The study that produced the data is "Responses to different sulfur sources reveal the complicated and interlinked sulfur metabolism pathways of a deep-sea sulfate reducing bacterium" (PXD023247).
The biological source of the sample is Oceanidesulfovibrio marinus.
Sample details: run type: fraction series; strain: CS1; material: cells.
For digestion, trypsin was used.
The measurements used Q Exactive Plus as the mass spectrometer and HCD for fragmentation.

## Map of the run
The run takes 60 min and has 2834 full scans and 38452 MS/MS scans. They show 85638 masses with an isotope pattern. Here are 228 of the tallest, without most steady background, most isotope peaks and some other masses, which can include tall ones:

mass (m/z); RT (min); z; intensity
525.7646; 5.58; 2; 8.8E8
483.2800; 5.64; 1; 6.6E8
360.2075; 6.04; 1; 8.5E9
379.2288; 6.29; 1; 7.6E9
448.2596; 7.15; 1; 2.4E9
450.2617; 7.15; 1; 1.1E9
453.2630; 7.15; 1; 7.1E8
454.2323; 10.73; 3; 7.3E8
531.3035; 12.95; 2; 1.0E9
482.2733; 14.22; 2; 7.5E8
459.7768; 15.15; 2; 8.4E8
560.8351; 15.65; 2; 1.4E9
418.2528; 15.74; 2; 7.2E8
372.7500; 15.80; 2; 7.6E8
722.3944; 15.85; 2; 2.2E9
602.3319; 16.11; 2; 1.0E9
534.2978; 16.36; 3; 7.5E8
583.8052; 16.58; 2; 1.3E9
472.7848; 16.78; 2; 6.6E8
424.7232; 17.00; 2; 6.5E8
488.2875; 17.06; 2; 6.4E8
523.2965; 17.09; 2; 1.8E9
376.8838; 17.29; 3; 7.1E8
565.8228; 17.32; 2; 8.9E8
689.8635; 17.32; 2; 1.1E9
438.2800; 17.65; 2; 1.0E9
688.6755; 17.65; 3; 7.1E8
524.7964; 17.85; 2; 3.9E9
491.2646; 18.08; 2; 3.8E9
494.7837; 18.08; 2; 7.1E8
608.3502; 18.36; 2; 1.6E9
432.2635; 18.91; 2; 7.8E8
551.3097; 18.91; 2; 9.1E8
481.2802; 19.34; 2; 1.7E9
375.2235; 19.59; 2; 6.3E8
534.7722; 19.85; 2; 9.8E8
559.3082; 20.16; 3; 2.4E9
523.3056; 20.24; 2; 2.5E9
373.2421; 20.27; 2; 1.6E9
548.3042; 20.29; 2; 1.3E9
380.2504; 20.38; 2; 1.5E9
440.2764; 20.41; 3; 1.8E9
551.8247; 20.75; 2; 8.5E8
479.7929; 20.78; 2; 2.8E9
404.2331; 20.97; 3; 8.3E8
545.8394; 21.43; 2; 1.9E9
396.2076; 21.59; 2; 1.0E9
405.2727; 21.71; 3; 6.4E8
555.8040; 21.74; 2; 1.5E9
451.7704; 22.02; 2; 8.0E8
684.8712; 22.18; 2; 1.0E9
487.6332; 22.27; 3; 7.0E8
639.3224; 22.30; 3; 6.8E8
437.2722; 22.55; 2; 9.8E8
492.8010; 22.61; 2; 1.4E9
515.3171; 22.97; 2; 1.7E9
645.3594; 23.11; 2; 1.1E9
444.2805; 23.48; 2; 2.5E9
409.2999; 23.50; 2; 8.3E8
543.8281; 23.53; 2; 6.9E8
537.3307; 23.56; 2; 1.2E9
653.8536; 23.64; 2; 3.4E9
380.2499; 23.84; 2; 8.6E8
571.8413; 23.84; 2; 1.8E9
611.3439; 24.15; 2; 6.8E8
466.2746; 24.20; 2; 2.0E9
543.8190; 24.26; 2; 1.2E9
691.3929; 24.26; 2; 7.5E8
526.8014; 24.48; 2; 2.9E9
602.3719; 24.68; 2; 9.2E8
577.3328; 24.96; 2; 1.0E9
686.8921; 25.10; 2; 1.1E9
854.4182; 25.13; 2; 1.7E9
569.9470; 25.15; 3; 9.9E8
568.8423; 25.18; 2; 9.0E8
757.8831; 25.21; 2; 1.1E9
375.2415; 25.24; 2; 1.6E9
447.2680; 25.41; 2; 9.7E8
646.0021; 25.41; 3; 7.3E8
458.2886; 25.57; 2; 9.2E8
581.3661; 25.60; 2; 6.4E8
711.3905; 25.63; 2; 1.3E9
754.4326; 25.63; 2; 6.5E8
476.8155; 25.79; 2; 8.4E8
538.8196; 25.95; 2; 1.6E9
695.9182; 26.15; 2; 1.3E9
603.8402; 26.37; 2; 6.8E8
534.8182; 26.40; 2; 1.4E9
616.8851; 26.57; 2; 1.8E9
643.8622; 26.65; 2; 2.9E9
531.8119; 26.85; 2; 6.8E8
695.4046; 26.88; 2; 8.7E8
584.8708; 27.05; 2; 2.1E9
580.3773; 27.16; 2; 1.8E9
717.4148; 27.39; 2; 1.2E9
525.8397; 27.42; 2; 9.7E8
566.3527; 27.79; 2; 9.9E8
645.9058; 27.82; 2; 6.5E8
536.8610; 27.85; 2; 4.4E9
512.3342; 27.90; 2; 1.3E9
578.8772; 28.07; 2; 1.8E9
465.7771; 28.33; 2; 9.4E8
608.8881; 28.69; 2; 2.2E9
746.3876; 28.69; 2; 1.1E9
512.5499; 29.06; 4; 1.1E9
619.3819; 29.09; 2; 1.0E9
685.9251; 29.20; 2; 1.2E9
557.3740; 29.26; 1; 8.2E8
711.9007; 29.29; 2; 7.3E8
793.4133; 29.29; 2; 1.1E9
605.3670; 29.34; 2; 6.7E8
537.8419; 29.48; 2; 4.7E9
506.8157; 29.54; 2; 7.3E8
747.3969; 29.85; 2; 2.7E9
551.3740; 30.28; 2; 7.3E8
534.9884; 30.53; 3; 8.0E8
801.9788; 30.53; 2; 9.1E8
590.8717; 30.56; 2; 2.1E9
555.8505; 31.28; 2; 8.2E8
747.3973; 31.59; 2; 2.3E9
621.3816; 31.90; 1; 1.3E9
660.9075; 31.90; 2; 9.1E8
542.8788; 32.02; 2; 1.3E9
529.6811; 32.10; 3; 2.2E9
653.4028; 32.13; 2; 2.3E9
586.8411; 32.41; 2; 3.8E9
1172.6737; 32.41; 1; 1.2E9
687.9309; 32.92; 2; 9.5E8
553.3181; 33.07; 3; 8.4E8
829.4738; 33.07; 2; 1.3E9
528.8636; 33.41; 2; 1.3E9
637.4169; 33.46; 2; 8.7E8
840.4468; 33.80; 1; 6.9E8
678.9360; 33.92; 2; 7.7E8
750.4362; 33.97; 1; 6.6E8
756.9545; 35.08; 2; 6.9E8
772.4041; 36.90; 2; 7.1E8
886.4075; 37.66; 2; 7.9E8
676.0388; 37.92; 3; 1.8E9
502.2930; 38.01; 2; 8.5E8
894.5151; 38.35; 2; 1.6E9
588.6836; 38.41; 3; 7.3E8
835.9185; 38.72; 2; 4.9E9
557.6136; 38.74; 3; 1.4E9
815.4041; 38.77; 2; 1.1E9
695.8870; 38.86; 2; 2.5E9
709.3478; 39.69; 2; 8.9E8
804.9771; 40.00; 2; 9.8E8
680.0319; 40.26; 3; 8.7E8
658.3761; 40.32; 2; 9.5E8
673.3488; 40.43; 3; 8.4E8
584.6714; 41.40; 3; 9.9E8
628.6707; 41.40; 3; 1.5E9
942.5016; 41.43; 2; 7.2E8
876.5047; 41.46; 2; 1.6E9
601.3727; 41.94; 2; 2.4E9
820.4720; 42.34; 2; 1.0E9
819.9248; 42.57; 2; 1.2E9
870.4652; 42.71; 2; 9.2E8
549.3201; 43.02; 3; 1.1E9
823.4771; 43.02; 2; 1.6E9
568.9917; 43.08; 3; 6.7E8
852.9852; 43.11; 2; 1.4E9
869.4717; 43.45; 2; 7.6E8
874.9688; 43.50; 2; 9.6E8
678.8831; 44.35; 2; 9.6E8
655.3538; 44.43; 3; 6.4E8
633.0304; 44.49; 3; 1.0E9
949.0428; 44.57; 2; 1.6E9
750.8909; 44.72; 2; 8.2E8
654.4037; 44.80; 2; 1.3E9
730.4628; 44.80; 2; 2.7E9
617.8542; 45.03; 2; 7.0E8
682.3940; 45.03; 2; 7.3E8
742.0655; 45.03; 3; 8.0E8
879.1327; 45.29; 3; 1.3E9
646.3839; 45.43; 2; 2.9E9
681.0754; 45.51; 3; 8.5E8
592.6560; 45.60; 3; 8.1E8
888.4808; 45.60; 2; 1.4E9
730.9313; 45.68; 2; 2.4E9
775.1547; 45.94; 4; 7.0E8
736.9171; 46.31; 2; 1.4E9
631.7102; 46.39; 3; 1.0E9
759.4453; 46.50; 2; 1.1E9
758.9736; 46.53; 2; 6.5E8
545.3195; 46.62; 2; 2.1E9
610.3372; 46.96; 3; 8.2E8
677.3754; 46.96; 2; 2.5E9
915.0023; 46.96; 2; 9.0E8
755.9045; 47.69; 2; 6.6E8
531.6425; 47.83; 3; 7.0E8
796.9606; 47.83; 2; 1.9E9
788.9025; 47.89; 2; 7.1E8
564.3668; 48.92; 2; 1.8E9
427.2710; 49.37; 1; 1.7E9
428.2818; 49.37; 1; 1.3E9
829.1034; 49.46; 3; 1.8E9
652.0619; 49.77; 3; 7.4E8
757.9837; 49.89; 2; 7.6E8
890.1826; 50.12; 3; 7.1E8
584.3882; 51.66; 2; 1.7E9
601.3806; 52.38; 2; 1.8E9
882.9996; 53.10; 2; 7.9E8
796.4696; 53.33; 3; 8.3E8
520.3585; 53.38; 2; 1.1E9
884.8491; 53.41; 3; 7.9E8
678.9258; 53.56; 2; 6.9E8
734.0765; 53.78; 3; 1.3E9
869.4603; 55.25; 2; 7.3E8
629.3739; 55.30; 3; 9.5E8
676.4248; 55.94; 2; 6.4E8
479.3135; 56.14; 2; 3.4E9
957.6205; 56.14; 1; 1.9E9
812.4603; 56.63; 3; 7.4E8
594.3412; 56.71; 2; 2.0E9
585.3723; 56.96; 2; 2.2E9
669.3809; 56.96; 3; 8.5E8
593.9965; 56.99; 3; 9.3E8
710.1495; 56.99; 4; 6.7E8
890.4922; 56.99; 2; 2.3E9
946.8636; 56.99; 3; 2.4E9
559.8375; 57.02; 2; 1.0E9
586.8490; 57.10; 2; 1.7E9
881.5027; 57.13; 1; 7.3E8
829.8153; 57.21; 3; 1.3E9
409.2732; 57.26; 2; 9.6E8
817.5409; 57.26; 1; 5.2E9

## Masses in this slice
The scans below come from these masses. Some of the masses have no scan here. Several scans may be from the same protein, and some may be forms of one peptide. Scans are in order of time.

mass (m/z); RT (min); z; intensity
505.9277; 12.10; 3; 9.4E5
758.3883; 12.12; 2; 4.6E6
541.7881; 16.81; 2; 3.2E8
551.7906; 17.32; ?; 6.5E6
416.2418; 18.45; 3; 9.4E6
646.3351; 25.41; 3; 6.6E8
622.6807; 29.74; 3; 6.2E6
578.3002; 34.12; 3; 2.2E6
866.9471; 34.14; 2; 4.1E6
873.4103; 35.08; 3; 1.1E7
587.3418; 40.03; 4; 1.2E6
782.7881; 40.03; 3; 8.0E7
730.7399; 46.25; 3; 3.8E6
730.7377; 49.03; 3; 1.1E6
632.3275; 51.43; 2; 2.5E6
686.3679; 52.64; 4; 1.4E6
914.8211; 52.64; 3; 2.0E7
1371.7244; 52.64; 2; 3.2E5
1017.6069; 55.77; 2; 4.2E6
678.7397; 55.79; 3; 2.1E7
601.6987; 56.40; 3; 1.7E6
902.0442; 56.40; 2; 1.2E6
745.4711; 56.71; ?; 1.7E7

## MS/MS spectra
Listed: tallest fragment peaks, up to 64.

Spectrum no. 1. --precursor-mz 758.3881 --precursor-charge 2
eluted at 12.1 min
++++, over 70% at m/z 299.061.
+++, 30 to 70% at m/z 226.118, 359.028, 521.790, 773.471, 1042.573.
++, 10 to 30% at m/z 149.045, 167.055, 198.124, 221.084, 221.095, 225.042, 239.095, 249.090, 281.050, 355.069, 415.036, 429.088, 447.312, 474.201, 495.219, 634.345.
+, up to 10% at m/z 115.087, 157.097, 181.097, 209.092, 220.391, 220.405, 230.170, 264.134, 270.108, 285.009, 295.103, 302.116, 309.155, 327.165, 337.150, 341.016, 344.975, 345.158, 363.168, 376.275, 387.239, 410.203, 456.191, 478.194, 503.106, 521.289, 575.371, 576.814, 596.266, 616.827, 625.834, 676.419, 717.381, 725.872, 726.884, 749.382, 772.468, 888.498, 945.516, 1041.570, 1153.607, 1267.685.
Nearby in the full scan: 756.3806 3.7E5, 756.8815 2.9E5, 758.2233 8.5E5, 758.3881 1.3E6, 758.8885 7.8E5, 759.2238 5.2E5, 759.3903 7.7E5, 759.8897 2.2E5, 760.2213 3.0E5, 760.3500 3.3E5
First choice: M(+15.99)TPQPGDPTQAK(+229.16) (prob. 99%)
Protein: Membrane protein insertase YidC (yidC, A0A6P1ZLU5)
Ions assigned:
376.275: y1
447.312: y2
575.371: y3
676.419: y4
773.471: y5
888.498: y6
945.516: y7
1042.573: y8
521.790: y8^2+
1267.685: y10
634.345: y10^2+
249.090: b2
474.201: b4
1153.607: y9-NH3
576.814: y9-H2O^2+
625.834: y10-NH3^2+
410.203: b4-CH4SO
456.191: b4-H2O
221.095: a2
749.382: precursor-H2O^2+
270.108: int. PGD
309.155: int. TPQ-H2O
327.165: int. TPQ
495.219: int. PQPGD
596.266: int. PGDPTQ
230.170: intact tag

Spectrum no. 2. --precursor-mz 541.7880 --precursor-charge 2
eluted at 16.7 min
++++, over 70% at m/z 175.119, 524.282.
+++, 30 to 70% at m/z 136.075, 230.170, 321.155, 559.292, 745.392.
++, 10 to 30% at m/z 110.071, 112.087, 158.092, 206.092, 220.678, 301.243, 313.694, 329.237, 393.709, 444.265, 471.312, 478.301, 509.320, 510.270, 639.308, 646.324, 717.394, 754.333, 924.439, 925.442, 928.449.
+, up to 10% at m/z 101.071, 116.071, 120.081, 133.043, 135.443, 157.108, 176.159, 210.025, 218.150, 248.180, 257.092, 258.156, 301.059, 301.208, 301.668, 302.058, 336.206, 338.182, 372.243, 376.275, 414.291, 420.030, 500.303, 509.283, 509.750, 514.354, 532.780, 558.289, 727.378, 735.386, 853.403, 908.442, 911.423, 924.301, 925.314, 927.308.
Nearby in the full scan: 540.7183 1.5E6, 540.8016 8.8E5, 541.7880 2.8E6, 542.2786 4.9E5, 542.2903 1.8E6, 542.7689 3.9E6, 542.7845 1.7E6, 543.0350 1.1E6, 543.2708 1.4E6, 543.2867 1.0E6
First choice: (+229.16)-VDDSVYR (prob. 99%)
Protein: Membrane protein insertase YidC (yidC, A0A6P1ZLU5)
Ions assigned:
175.119: y1
338.182: y2
524.282: y4
639.308: y5
754.333: y6
329.237: b1
444.265: b2
559.292: b3
646.324: b4
745.392: b5
157.108: y1-H2O
158.092: y1-NH3
321.155: y2-NH3
727.378: b5-H2O
301.243: a1
717.394: a5
532.780: precursor-H2O^2+
112.087: R-NH3 immonium
136.075: Y immonium
230.170: intact tag

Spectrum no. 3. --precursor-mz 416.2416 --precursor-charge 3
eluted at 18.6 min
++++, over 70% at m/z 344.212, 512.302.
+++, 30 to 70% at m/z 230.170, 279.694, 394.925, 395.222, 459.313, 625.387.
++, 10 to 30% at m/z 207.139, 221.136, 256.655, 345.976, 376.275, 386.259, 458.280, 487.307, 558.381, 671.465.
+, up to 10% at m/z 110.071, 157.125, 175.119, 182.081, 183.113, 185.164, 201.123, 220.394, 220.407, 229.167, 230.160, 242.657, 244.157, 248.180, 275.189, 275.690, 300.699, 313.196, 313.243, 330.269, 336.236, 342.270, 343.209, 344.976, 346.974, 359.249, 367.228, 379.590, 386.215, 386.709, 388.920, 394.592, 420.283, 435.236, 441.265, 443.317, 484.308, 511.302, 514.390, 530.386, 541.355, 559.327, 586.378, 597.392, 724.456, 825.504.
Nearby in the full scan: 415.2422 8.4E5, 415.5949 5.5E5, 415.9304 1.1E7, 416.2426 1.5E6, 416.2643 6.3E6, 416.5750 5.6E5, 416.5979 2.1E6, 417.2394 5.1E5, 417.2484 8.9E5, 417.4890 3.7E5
First choice: (+229.16)-IDPTRPYR (prob. 80%)
Protein: DUF3536 domain-containing protein (DQK91_14060, A0A6P1ZH06), if the peptide is right
Ions assigned:
175.119: y1
435.236: y3
395.222: y6^2+
458.280: b2
386.215: y6-H2O^2+
386.709: y6-NH3^2+
230.170: intact tag

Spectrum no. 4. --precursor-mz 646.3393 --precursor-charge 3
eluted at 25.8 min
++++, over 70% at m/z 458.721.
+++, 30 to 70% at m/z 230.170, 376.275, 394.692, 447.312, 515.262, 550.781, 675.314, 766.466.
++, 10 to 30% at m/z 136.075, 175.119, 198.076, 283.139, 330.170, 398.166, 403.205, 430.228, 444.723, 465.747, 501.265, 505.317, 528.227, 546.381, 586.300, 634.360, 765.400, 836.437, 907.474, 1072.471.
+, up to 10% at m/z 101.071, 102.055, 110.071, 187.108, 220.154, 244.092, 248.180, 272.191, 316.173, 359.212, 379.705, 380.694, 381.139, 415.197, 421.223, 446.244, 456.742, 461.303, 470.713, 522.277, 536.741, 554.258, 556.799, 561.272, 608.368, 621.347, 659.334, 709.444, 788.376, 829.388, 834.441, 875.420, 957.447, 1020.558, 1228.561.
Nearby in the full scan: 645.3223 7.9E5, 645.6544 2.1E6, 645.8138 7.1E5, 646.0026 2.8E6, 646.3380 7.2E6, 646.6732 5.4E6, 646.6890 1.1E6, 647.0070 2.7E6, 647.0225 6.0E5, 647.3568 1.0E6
First choice: (+229.16)-ESDNPGQDVGYVAK(+229.16) (prob. 99%)
Protein: Membrane protein insertase YidC (yidC, A0A6P1ZLU5)
Ions assigned:
376.275: y1
447.312: y2
546.381: y3
709.444: y4
766.466: y5
359.212: b1
446.244: b2
561.272: b3
675.314: b4
829.388: b6
957.447: b7
1072.471: b8
1228.561: b10
283.139: int. PGQ
398.166: int. PGQD
554.258: int. PGQDVG
101.071: Q immonium
102.055: E immonium
136.075: Y immonium
230.170: intact tag
Another precursor seems to contribute: (+229.16)-EYHEQLAAMEEK(+229.16) [z=3] - y2 505.317, b2 522.277, y3 634.360, b3 659.334, y4 765.400, b4 788.376, y5 836.437, y6 907.474, y7 1020.558

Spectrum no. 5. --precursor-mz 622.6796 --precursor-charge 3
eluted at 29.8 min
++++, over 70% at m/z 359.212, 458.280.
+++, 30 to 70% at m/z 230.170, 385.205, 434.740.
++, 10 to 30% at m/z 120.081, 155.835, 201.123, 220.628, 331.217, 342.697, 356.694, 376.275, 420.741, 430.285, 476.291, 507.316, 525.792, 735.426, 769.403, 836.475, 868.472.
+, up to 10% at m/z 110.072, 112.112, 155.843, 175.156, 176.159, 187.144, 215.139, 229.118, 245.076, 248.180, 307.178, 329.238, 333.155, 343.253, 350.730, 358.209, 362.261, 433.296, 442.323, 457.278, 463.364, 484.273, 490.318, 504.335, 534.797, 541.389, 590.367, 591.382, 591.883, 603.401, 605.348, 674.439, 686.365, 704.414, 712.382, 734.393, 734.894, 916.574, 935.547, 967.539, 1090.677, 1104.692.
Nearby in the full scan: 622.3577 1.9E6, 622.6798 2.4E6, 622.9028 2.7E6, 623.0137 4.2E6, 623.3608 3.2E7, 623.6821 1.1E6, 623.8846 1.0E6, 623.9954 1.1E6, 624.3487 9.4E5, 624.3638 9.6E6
First choice: unidentified

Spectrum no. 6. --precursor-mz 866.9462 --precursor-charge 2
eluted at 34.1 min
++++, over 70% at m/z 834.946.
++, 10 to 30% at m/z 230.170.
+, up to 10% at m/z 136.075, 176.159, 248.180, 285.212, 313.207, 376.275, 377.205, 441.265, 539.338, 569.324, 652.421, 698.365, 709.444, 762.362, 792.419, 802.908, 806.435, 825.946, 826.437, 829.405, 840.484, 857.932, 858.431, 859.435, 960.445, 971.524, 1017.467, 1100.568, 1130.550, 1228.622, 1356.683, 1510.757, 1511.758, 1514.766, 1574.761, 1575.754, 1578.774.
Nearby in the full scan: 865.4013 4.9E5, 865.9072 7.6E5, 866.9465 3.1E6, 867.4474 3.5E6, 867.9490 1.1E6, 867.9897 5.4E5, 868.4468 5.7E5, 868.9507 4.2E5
First choice: (+229.16)-M(+15.99)QQEMMGLYK(+229.16) (prob. 99%)
Protein: Membrane protein insertase YidC (yidC, A0A6P1ZLU5)
Ions assigned:
376.275: y1
539.338: y2
652.421: y3
709.444: y4
840.484: y5
971.524: y6
1100.568: y7
1228.622: y8
1356.683: y9
377.205: b1
762.362: b4
441.265: b2-CH4SO
569.324: b3-CH4SO
698.365: b4-CH4SO
829.405: b5-CH4SO
960.445: b6-CH4SO
1017.467: b7-CH4SO
1130.550: b8-CH4SO
834.946: precursor-CH4SO^2+
857.932: precursor-H2O^2+
858.431: precursor-NH3^2+
136.075: Y immonium
230.170: intact tag

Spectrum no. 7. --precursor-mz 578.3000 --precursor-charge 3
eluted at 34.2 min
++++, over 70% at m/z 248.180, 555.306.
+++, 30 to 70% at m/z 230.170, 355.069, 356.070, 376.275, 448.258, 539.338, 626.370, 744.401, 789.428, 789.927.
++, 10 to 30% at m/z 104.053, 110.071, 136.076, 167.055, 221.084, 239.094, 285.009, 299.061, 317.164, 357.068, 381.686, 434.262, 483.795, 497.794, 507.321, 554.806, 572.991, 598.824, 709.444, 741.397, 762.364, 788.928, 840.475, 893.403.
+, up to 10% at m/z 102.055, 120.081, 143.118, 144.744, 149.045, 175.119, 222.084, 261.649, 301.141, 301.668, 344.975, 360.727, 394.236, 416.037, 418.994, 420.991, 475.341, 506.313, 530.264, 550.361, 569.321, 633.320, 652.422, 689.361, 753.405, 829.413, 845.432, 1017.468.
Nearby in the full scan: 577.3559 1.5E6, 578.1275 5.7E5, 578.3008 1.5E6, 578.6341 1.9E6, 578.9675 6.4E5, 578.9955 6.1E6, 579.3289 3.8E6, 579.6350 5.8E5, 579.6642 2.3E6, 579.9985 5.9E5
The same neutral mass as scan 6, at another charge and at about the same time. Shared peaks include that scan's b4, y1, y2, y3, y4 and y5.
First choice: (+229.16)-M(+15.99)QQEMMGLYK(+229.16) (prob. 99%)
Protein: Membrane protein insertase YidC (yidC, A0A6P1ZLU5)
Ions assigned:
376.275: y1
539.338: y2
652.422: y3
709.444: y4
840.475: y5
633.320: b3
762.364: b4
893.403: b5
569.321: b3-CH4SO
1017.468: b7-CH4SO
102.055: E immonium
104.053: M immonium
136.076: Y immonium
230.170: intact tag

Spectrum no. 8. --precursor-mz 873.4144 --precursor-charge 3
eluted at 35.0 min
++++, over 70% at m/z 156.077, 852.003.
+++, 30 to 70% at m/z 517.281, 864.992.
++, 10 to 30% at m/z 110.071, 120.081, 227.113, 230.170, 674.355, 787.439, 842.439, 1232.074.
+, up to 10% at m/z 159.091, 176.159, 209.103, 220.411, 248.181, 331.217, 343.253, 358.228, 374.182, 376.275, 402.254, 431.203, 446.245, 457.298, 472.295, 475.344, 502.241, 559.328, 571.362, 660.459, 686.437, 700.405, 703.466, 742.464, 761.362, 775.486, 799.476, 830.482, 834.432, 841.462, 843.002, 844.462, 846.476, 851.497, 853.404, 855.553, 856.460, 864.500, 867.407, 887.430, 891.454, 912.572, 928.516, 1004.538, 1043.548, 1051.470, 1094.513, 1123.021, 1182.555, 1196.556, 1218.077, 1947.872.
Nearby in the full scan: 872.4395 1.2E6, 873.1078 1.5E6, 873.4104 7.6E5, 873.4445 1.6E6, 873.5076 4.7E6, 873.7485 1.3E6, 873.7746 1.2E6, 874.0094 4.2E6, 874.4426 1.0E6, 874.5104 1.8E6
First choice: (+229.16)-TADPSGEWAFEERPENAAGFAH (prob. 90%)
Protein: Ribosomal protein L11 methyltransferase (prmA, A0ABX6ND59)
Ions assigned:
156.077: y1
227.113: y2
374.182: y3
431.203: y4
502.241: y5
1051.470: y19^2+
331.217: b1
402.254: b2
517.281: b3
887.430: b7
853.404: b13^2+
1094.513: b18^2+
1123.021: b19^2+
1196.556: b20^2+
1232.074: b21^2+
209.103: y2-H2O
867.407: precursor-H2O^3+
110.071: H immonium
120.081: F immonium
159.091: W immonium
230.170: intact tag

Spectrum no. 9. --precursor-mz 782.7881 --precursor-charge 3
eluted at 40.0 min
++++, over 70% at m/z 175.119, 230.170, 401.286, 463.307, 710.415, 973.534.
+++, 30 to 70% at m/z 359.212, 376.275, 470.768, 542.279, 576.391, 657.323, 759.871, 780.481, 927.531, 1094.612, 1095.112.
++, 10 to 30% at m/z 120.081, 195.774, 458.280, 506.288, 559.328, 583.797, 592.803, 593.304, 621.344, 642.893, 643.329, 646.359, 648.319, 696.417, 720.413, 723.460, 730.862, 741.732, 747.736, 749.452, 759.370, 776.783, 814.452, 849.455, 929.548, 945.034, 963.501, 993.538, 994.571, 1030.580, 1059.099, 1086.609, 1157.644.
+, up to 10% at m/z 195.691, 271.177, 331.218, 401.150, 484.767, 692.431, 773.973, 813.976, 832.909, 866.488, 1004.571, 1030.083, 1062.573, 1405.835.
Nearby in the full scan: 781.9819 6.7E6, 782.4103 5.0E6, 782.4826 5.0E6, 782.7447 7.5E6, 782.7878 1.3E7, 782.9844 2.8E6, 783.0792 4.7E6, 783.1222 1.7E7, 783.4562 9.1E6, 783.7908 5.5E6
First choice: (+229.16)-EVYVENVK(+229.16)PSQVDLLR (prob. 99%)
Protein: DUF3536 domain-containing protein (DQK91_14060, A0A6P1ZH06)
Ions assigned:
175.119: y1
401.286: y3
927.531: y8
642.893: y9^2+
692.431: y10^2+
749.452: y11^2+
813.976: y12^2+
945.034: y14^2+
994.571: y15^2+
359.212: b1
458.280: b2
621.344: b3
720.413: b4
849.455: b5
963.501: b6
1062.573: b7
710.415: b8^2+
866.488: b11^2+
973.534: b13^2+
1030.083: b14^2+
1086.609: b15^2+
271.177: y2-NH3
331.218: a1
776.783: precursor-H2O^3+
230.170: intact tag
1030.580: b14^2+ iso1

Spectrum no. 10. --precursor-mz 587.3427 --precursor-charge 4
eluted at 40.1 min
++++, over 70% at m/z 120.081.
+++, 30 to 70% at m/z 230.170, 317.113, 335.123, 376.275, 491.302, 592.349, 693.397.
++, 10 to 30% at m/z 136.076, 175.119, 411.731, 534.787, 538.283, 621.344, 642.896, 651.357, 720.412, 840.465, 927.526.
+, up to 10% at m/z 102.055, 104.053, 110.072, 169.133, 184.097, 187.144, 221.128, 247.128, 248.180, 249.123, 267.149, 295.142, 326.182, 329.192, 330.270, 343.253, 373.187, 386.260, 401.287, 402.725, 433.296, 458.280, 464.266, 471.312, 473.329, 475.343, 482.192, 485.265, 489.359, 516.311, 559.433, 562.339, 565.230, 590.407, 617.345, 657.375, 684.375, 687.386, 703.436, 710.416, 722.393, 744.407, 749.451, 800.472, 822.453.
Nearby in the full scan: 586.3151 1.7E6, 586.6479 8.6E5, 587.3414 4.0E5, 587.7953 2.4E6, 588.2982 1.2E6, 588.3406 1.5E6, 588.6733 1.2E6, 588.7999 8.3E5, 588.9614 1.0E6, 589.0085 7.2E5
Same neutral mass as scan 9, at another charge and at about the same time. The peaks in common include scan 9's b3, b4, b8^2+, y1, y3, y8, y9^2+ and y11^2+.
First choice: (+229.16)-EVYVENVK(+229.16)PSQVDLLR (prob. 90%)
Protein: DUF3536 domain-containing protein (DQK91_14060, A0A6P1ZH06)
Ions assigned:
175.119: y1
401.287: y3
516.311: y4
927.526: y8
464.266: y8^2+
642.896: y9^2+
749.451: y11^2+
458.280: b2
621.344: b3
720.412: b4
710.416: b8^2+
102.055: E immonium
136.076: Y immonium
230.170: intact tag

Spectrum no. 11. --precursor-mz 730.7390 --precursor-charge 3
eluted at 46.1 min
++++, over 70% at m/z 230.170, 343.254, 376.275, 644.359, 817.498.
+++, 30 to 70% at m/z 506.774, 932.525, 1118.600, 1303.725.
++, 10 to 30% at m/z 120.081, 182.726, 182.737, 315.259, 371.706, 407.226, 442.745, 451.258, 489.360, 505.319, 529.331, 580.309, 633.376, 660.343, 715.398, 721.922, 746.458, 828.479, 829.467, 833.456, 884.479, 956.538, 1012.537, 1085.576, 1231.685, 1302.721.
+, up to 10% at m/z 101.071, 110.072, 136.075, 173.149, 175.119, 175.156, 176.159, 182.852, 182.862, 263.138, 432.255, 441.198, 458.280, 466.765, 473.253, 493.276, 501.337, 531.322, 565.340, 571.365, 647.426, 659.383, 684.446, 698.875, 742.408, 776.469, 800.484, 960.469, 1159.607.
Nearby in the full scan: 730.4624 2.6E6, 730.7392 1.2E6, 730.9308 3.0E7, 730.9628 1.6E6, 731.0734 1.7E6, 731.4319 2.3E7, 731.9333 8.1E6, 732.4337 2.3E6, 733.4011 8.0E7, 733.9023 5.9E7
First choice: (+229.16)-HFLDAAQFVVNN(+0.98)DLK(+229.16) (prob. 50%) / (+229.16)-HFLDAAQFVVN(+0.98)NDLK(+229.16) (prob. 45%)
Same sequence; the site is what is uncertain.
Protein: DUF3536 domain-containing protein (DQK91_14060, A0A6P1ZH06)
Ions assigned for the first candidate:
376.275: y1
489.360: y2
833.456: y5
932.525: y6
466.765: y6^2+
742.408: b4
371.706: b4^2+
407.226: b5^2+
884.479: b6
442.745: b6^2+
1012.537: b7
506.774: b7^2+
1159.607: b8
580.309: b8^2+
101.071: Q immonium
110.072: H immonium
120.081: F immonium
230.170: intact tag

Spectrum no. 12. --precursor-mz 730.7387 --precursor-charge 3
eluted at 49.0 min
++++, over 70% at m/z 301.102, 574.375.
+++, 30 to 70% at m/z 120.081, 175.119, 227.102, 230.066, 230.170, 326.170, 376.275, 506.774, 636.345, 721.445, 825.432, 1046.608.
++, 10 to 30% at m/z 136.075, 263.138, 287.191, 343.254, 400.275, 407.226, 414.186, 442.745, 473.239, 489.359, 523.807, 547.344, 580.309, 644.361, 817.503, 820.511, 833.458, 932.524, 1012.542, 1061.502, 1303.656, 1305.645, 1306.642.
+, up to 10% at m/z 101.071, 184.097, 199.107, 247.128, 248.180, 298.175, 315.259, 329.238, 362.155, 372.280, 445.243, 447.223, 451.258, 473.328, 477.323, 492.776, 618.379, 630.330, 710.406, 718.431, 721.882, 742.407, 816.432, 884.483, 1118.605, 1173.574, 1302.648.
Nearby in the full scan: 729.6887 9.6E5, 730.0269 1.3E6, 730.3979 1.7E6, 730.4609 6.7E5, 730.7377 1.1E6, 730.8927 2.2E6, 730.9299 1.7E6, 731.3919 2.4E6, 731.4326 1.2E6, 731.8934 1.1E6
First choice: (+229.16)-HFLDAAQFVVN(+0.98)NDLK(+229.16) (prob. 95%)
Protein: DUF3536 domain-containing protein (DQK91_14060, A0A6P1ZH06)
Ions assigned:
376.275: y1
489.359: y2
718.431: y4
833.458: y5
932.524: y6
742.407: b4
407.226: b5^2+
884.483: b6
442.745: b6^2+
1012.542: b7
506.774: b7^2+
580.309: b8^2+
816.432: y5-NH3
447.223: int. FLDA
101.071: Q immonium
120.081: F immonium
230.170: intact tag

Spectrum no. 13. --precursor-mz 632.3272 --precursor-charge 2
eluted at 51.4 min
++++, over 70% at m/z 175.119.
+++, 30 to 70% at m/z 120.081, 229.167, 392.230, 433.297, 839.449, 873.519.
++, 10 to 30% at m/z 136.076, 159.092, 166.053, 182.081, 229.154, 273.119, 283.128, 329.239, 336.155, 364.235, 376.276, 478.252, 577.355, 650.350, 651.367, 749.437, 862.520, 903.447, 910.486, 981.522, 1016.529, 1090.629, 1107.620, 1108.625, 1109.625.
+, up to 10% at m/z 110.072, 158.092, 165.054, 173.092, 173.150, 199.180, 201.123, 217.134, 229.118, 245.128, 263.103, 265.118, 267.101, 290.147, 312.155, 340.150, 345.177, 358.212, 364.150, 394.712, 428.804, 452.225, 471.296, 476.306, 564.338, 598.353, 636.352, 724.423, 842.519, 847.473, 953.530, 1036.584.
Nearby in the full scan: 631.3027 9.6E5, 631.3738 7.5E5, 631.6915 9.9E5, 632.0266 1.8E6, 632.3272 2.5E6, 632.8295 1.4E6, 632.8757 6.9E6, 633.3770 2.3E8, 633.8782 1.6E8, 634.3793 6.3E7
First choice: (+229.16)-VFTFDAATY (prob. 99%)
Protein: Membrane protein insertase YidC (yidC, A0A6P1ZLU5)
Ions assigned:
182.081: y1
283.128: y2
329.239: b1
476.306: b2
577.355: b3
724.423: b4
839.449: b5
910.486: b6
981.522: b7
265.118: y2-H2O
336.155: y3-H2O
953.530: a7
364.150: int. TFD
120.081: F immonium
136.076: Y immonium

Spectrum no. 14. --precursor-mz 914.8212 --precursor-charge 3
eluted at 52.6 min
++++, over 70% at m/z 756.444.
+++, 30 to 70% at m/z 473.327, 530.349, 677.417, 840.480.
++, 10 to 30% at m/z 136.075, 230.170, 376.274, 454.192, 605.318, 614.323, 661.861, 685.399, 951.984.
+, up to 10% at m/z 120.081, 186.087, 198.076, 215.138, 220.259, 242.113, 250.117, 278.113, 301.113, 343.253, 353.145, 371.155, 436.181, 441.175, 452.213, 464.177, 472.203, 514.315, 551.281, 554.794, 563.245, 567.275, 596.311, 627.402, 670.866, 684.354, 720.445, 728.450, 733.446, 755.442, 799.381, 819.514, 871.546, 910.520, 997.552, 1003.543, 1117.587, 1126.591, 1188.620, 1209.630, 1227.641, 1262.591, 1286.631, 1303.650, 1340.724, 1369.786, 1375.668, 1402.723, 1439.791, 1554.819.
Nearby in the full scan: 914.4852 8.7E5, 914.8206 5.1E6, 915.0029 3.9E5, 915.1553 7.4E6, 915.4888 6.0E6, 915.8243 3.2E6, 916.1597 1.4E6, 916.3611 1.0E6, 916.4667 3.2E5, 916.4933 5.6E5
First choice: (+229.16)-LGNLEPGSETLVDANYYFGPK(+229.16) (prob. 99%)
Protein: Membrane protein insertase YidC (yidC, A0A6P1ZLU5)
Ions assigned:
376.274: y1
473.327: y2
530.349: y3
677.417: y4
840.480: y5
1003.543: y6
1117.587: y7
1188.620: y8
1303.650: y9
1402.723: y10
343.253: b1
514.315: b3
627.402: b4
756.444: b5
910.520: b7
997.552: b8
1126.591: b9
1227.641: b10
1340.724: b11
1439.791: b12
1554.819: b13
1286.631: y9-NH3
1209.630: b10-H2O
728.450: a5
186.087: int. AN
215.138: int. TL
242.113: int. PGS
250.117: int. NY-CO
278.113: int. NY
301.113: int. DAN
371.155: int. EPGS
441.175: int. NYY
464.177: int. DANY
472.203: int. PGSET
120.081: F immonium
136.075: Y immonium
230.170: intact tag

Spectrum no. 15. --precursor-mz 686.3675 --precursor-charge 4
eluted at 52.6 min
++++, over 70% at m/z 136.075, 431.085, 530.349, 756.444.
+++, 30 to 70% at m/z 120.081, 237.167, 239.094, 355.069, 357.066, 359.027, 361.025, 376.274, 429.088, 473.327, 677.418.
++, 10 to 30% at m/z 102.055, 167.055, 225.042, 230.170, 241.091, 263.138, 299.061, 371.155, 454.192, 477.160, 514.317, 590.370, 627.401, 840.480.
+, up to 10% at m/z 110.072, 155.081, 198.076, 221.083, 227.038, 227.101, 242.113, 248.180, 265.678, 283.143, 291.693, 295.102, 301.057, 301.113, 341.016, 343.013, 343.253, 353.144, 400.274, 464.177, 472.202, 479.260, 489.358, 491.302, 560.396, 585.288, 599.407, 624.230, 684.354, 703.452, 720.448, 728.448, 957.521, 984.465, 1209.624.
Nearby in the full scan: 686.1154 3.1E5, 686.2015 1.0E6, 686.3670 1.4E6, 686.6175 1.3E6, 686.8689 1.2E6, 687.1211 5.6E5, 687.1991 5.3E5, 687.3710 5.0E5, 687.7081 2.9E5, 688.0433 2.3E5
The same neutral mass as scan 14, at another charge and at about the same time. Shared peaks include that scan's b3, b4, b5, y1, y2, y3, y4 and y5.
First choice: (+229.16)-LGNLEPGSETLVDANYYFGPK(+229.16) (prob. 99%)
Protein: Membrane protein insertase YidC (yidC, A0A6P1ZLU5)
Ions assigned:
376.274: y1
473.327: y2
237.167: y2^2+
530.349: y3
265.678: y3^2+
677.418: y4
840.480: y5
343.253: b1
400.274: b2
514.317: b3
627.401: b4
756.444: b5
1209.624: b10-H2O
599.407: a4
728.448: a5
155.081: int. PG
227.101: int. EP
242.113: int. PGS
301.113: int. DAN
371.155: int. EPGS
464.177: int. DANY
472.202: int. PGSET
585.288: int. PGSETL
102.055: E immonium
120.081: F immonium
136.075: Y immonium
230.170: intact tag

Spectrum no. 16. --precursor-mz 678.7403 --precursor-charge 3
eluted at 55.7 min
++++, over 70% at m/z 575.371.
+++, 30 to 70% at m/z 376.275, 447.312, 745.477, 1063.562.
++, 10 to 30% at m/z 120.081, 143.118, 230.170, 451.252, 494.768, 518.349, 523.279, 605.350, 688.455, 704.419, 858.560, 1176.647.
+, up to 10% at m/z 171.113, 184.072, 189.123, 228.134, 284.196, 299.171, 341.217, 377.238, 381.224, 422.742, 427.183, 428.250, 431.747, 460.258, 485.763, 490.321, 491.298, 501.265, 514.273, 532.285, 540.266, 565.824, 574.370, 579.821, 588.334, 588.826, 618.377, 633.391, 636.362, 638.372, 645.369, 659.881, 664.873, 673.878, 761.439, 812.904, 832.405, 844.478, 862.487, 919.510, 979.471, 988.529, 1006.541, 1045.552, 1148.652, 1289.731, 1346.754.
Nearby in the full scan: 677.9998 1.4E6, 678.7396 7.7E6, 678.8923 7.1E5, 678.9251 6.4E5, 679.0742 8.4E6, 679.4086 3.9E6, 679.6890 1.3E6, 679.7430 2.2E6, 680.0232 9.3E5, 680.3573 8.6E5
First choice: (+229.16)-FLDVGTGSGILGIGAAK(+229.16) (prob. 99%)
Protein: Ribosomal protein L11 methyltransferase (prmA, A0ABX6ND59)
Ions assigned:
376.275: y1
447.312: y2
518.349: y3
575.371: y4
688.455: y5
745.477: y6
858.560: y7
377.238: b1
490.321: b2
605.350: b3
704.419: b4
761.439: b5
862.487: b6
919.510: b7
1006.541: b8
1063.562: b9
1176.647: b10
1289.731: b11
1346.754: b12
844.478: b6-H2O
988.529: b8-H2O
1045.552: b9-H2O
1148.652: a10
143.118: int. GI-CO
171.113: int. GI
228.134: int. GIG
284.196: int. GIL
299.171: int. GIGA
341.217: int. GILG
120.081: F immonium
230.170: intact tag

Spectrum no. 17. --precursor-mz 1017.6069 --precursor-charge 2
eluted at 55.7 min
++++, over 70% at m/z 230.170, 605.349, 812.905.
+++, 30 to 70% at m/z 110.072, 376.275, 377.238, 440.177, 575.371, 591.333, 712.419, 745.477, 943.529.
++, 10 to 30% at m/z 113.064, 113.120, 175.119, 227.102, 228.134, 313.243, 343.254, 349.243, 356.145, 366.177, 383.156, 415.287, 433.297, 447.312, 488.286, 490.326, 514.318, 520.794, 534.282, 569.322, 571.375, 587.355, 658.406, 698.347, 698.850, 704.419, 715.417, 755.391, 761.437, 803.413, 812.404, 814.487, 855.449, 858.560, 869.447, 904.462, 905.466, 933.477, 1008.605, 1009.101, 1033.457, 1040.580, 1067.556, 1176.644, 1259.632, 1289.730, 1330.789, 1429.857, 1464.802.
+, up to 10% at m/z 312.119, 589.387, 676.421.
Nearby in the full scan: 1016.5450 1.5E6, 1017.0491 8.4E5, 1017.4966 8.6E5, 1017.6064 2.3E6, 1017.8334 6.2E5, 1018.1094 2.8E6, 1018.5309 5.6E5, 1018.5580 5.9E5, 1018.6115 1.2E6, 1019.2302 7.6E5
Same neutral mass as scan 16, in a different charge state and at about the same time. Recurring here: that scan's b5, b10, b11, y1, y2, y4, y6 and y7.
First choice: (+229.16)-FLDVGTGSGILGIGAAK(+229.16) (prob. 99%)
Protein: Ribosomal protein L11 methyltransferase (prmA, A0ABX6ND59)
Ions assigned:
376.275: y1
447.312: y2
575.371: y4
745.477: y6
858.560: y7
1330.789: y13
1429.857: y14
377.238: b1
490.326: b2
605.349: b3
704.419: b4
761.437: b5
1176.644: b10
1289.730: b11
349.243: a1
676.421: a4
1008.605: precursor-H2O^2+
228.134: int. GIG
230.170: intact tag
1009.101: precursor-H2O^2+ iso1
Another precursor seems to contribute: (+229.16)-ANVPTPEELLNIDYSMPQQGWM(+15.99)DR [z=3] - y1 175.119, b3 514.318, b5 712.419, y8 1033.457, b8 1067.556

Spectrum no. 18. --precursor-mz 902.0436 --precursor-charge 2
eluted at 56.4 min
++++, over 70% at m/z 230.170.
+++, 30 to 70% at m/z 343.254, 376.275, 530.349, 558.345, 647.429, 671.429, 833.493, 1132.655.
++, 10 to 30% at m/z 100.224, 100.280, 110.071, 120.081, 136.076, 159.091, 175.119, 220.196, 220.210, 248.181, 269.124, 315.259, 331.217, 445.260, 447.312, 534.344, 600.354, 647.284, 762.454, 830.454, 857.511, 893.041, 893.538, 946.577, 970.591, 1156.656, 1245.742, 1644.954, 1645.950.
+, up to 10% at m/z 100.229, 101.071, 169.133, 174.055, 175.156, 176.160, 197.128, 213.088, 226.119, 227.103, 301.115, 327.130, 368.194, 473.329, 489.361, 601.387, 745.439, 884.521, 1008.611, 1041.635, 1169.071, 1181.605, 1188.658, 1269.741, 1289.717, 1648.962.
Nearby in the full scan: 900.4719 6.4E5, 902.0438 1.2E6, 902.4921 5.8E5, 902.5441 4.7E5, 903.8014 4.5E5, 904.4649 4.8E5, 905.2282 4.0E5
First choice: (+229.16)-TNIIWLADLSAK(+229.16) (prob. 99%)
Protein: Membrane protein insertase YidC (yidC, A0A6P1ZLU5)
Ions assigned:
376.275: y1
447.312: y2
534.344: y3
647.429: y4
762.454: y5
833.493: y6
946.577: y7
1132.655: y8
1245.742: y9
331.217: b1
445.260: b2
558.345: b3
671.429: b4
857.511: b5
970.591: b6
1041.635: b7
1156.656: b8
1269.741: b9
530.349: a3
893.041: precursor-H2O^2+
159.091: W immonium
230.170: intact tag
893.538: precursor-H2O^2+ iso1

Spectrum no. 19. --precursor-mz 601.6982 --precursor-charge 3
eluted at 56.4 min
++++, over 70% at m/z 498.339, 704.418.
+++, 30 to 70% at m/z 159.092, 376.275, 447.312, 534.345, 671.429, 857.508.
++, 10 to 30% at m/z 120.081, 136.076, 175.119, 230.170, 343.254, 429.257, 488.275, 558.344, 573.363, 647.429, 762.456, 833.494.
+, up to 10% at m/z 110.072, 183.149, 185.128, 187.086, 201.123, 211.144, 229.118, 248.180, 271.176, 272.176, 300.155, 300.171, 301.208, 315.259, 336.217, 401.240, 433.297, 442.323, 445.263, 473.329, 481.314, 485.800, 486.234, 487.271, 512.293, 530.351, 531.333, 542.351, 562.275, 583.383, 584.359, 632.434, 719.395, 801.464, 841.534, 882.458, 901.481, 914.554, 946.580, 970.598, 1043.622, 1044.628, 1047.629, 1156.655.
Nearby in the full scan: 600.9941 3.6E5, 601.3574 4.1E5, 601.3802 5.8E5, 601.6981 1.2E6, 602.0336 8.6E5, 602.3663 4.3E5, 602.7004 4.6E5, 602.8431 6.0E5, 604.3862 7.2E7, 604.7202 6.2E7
Same neutral mass as scan 18, at another charge and at about the same time. Shared peaks include scan 18's b8, y1, y2, y3, y4, y5, y6 and y7.
First choice: (+229.16)-TNIIWLADLSAK(+229.16) (prob. 99%)
Protein: Membrane protein insertase YidC (yidC, A0A6P1ZLU5)
Ions assigned:
376.275: y1
447.312: y2
534.345: y3
647.429: y4
762.456: y5
833.494: y6
946.580: y7
445.263: b2
558.344: b3
671.429: b4
857.508: b5
970.598: b6
1156.655: b8
530.351: a3
185.128: int. LA
201.123: int. LS
229.118: int. DL
272.176: int. IW-CO
300.155: int. LAD
300.171: int. IW
486.234: int. WLAD
159.092: W immonium
230.170: intact tag

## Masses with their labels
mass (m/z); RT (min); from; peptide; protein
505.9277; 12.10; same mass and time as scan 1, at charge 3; M(+15.99)TPQPGDPTQAK(+229.16); yidC
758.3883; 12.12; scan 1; M(+15.99)TPQPGDPTQAK(+229.16); yidC
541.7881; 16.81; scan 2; (+229.16)-VDDSVYR; yidC
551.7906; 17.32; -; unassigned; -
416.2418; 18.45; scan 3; (+229.16)-IDPTRPYR (uncertain); DUF3536 domain-containing protein (A0A6P1ZH06), if the peptide is right
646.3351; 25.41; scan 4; (+229.16)-ESDNPGQDVGYVAK(+229.16); yidC
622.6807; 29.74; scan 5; unassigned; -
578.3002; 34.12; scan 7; (+229.16)-M(+15.99)QQEMMGLYK(+229.16); yidC
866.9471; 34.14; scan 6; (+229.16)-M(+15.99)QQEMMGLYK(+229.16); yidC
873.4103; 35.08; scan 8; (+229.16)-TADPSGEWAFEERPENAAGFAH; prmA
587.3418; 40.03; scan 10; (+229.16)-EVYVENVK(+229.16)PSQVDLLR; DUF3536 domain-containing protein (A0A6P1ZH06)
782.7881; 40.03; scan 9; (+229.16)-EVYVENVK(+229.16)PSQVDLLR; DUF3536 domain-containing protein (A0A6P1ZH06)
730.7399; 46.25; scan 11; (+229.16)-HFLDAAQFVVNN(+0.98)DLK(+229.16) (site uncertain); DUF3536 domain-containing protein (A0A6P1ZH06)
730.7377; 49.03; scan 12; (+229.16)-HFLDAAQFVVN(+0.98)NDLK(+229.16); DUF3536 domain-containing protein (A0A6P1ZH06)
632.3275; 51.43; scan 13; (+229.16)-VFTFDAATY; yidC
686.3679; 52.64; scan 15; (+229.16)-LGNLEPGSETLVDANYYFGPK(+229.16); yidC
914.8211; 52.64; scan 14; (+229.16)-LGNLEPGSETLVDANYYFGPK(+229.16); yidC
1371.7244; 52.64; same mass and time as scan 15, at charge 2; (+229.16)-LGNLEPGSETLVDANYYFGPK(+229.16); yidC
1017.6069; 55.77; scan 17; (+229.16)-FLDVGTGSGILGIGAAK(+229.16); prmA
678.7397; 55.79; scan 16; (+229.16)-FLDVGTGSGILGIGAAK(+229.16); prmA
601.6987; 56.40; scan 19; (+229.16)-TNIIWLADLSAK(+229.16); yidC
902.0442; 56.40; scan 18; (+229.16)-TNIIWLADLSAK(+229.16); yidC
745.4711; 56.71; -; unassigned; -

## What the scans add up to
- Scans 1, 2, 4, 6, 7, 13, 14, 15, 18 and 19: 7 peptides of Membrane protein insertase YidC (yidC, A0A6P1ZLU5). These scans cover residues 177-185, 272-292, 299-319, 411-420, 465-476 and 496-507 of its 549 residues.
- Scans 8, 16 and 17: 2 peptides of Ribosomal protein L11 methyltransferase (prmA, A0ABX6ND59). These scans cover residues 169-185 and 228-249 of its 339 residues.
- Scans 9, 10, 11 and 12: 2 peptides of DUF3536 domain-containing protein (DQK91_14060, A0A6P1ZH06). These scans cover residues 505-520 and 688-702 of its 825 residues. Scan 3 may belong here too.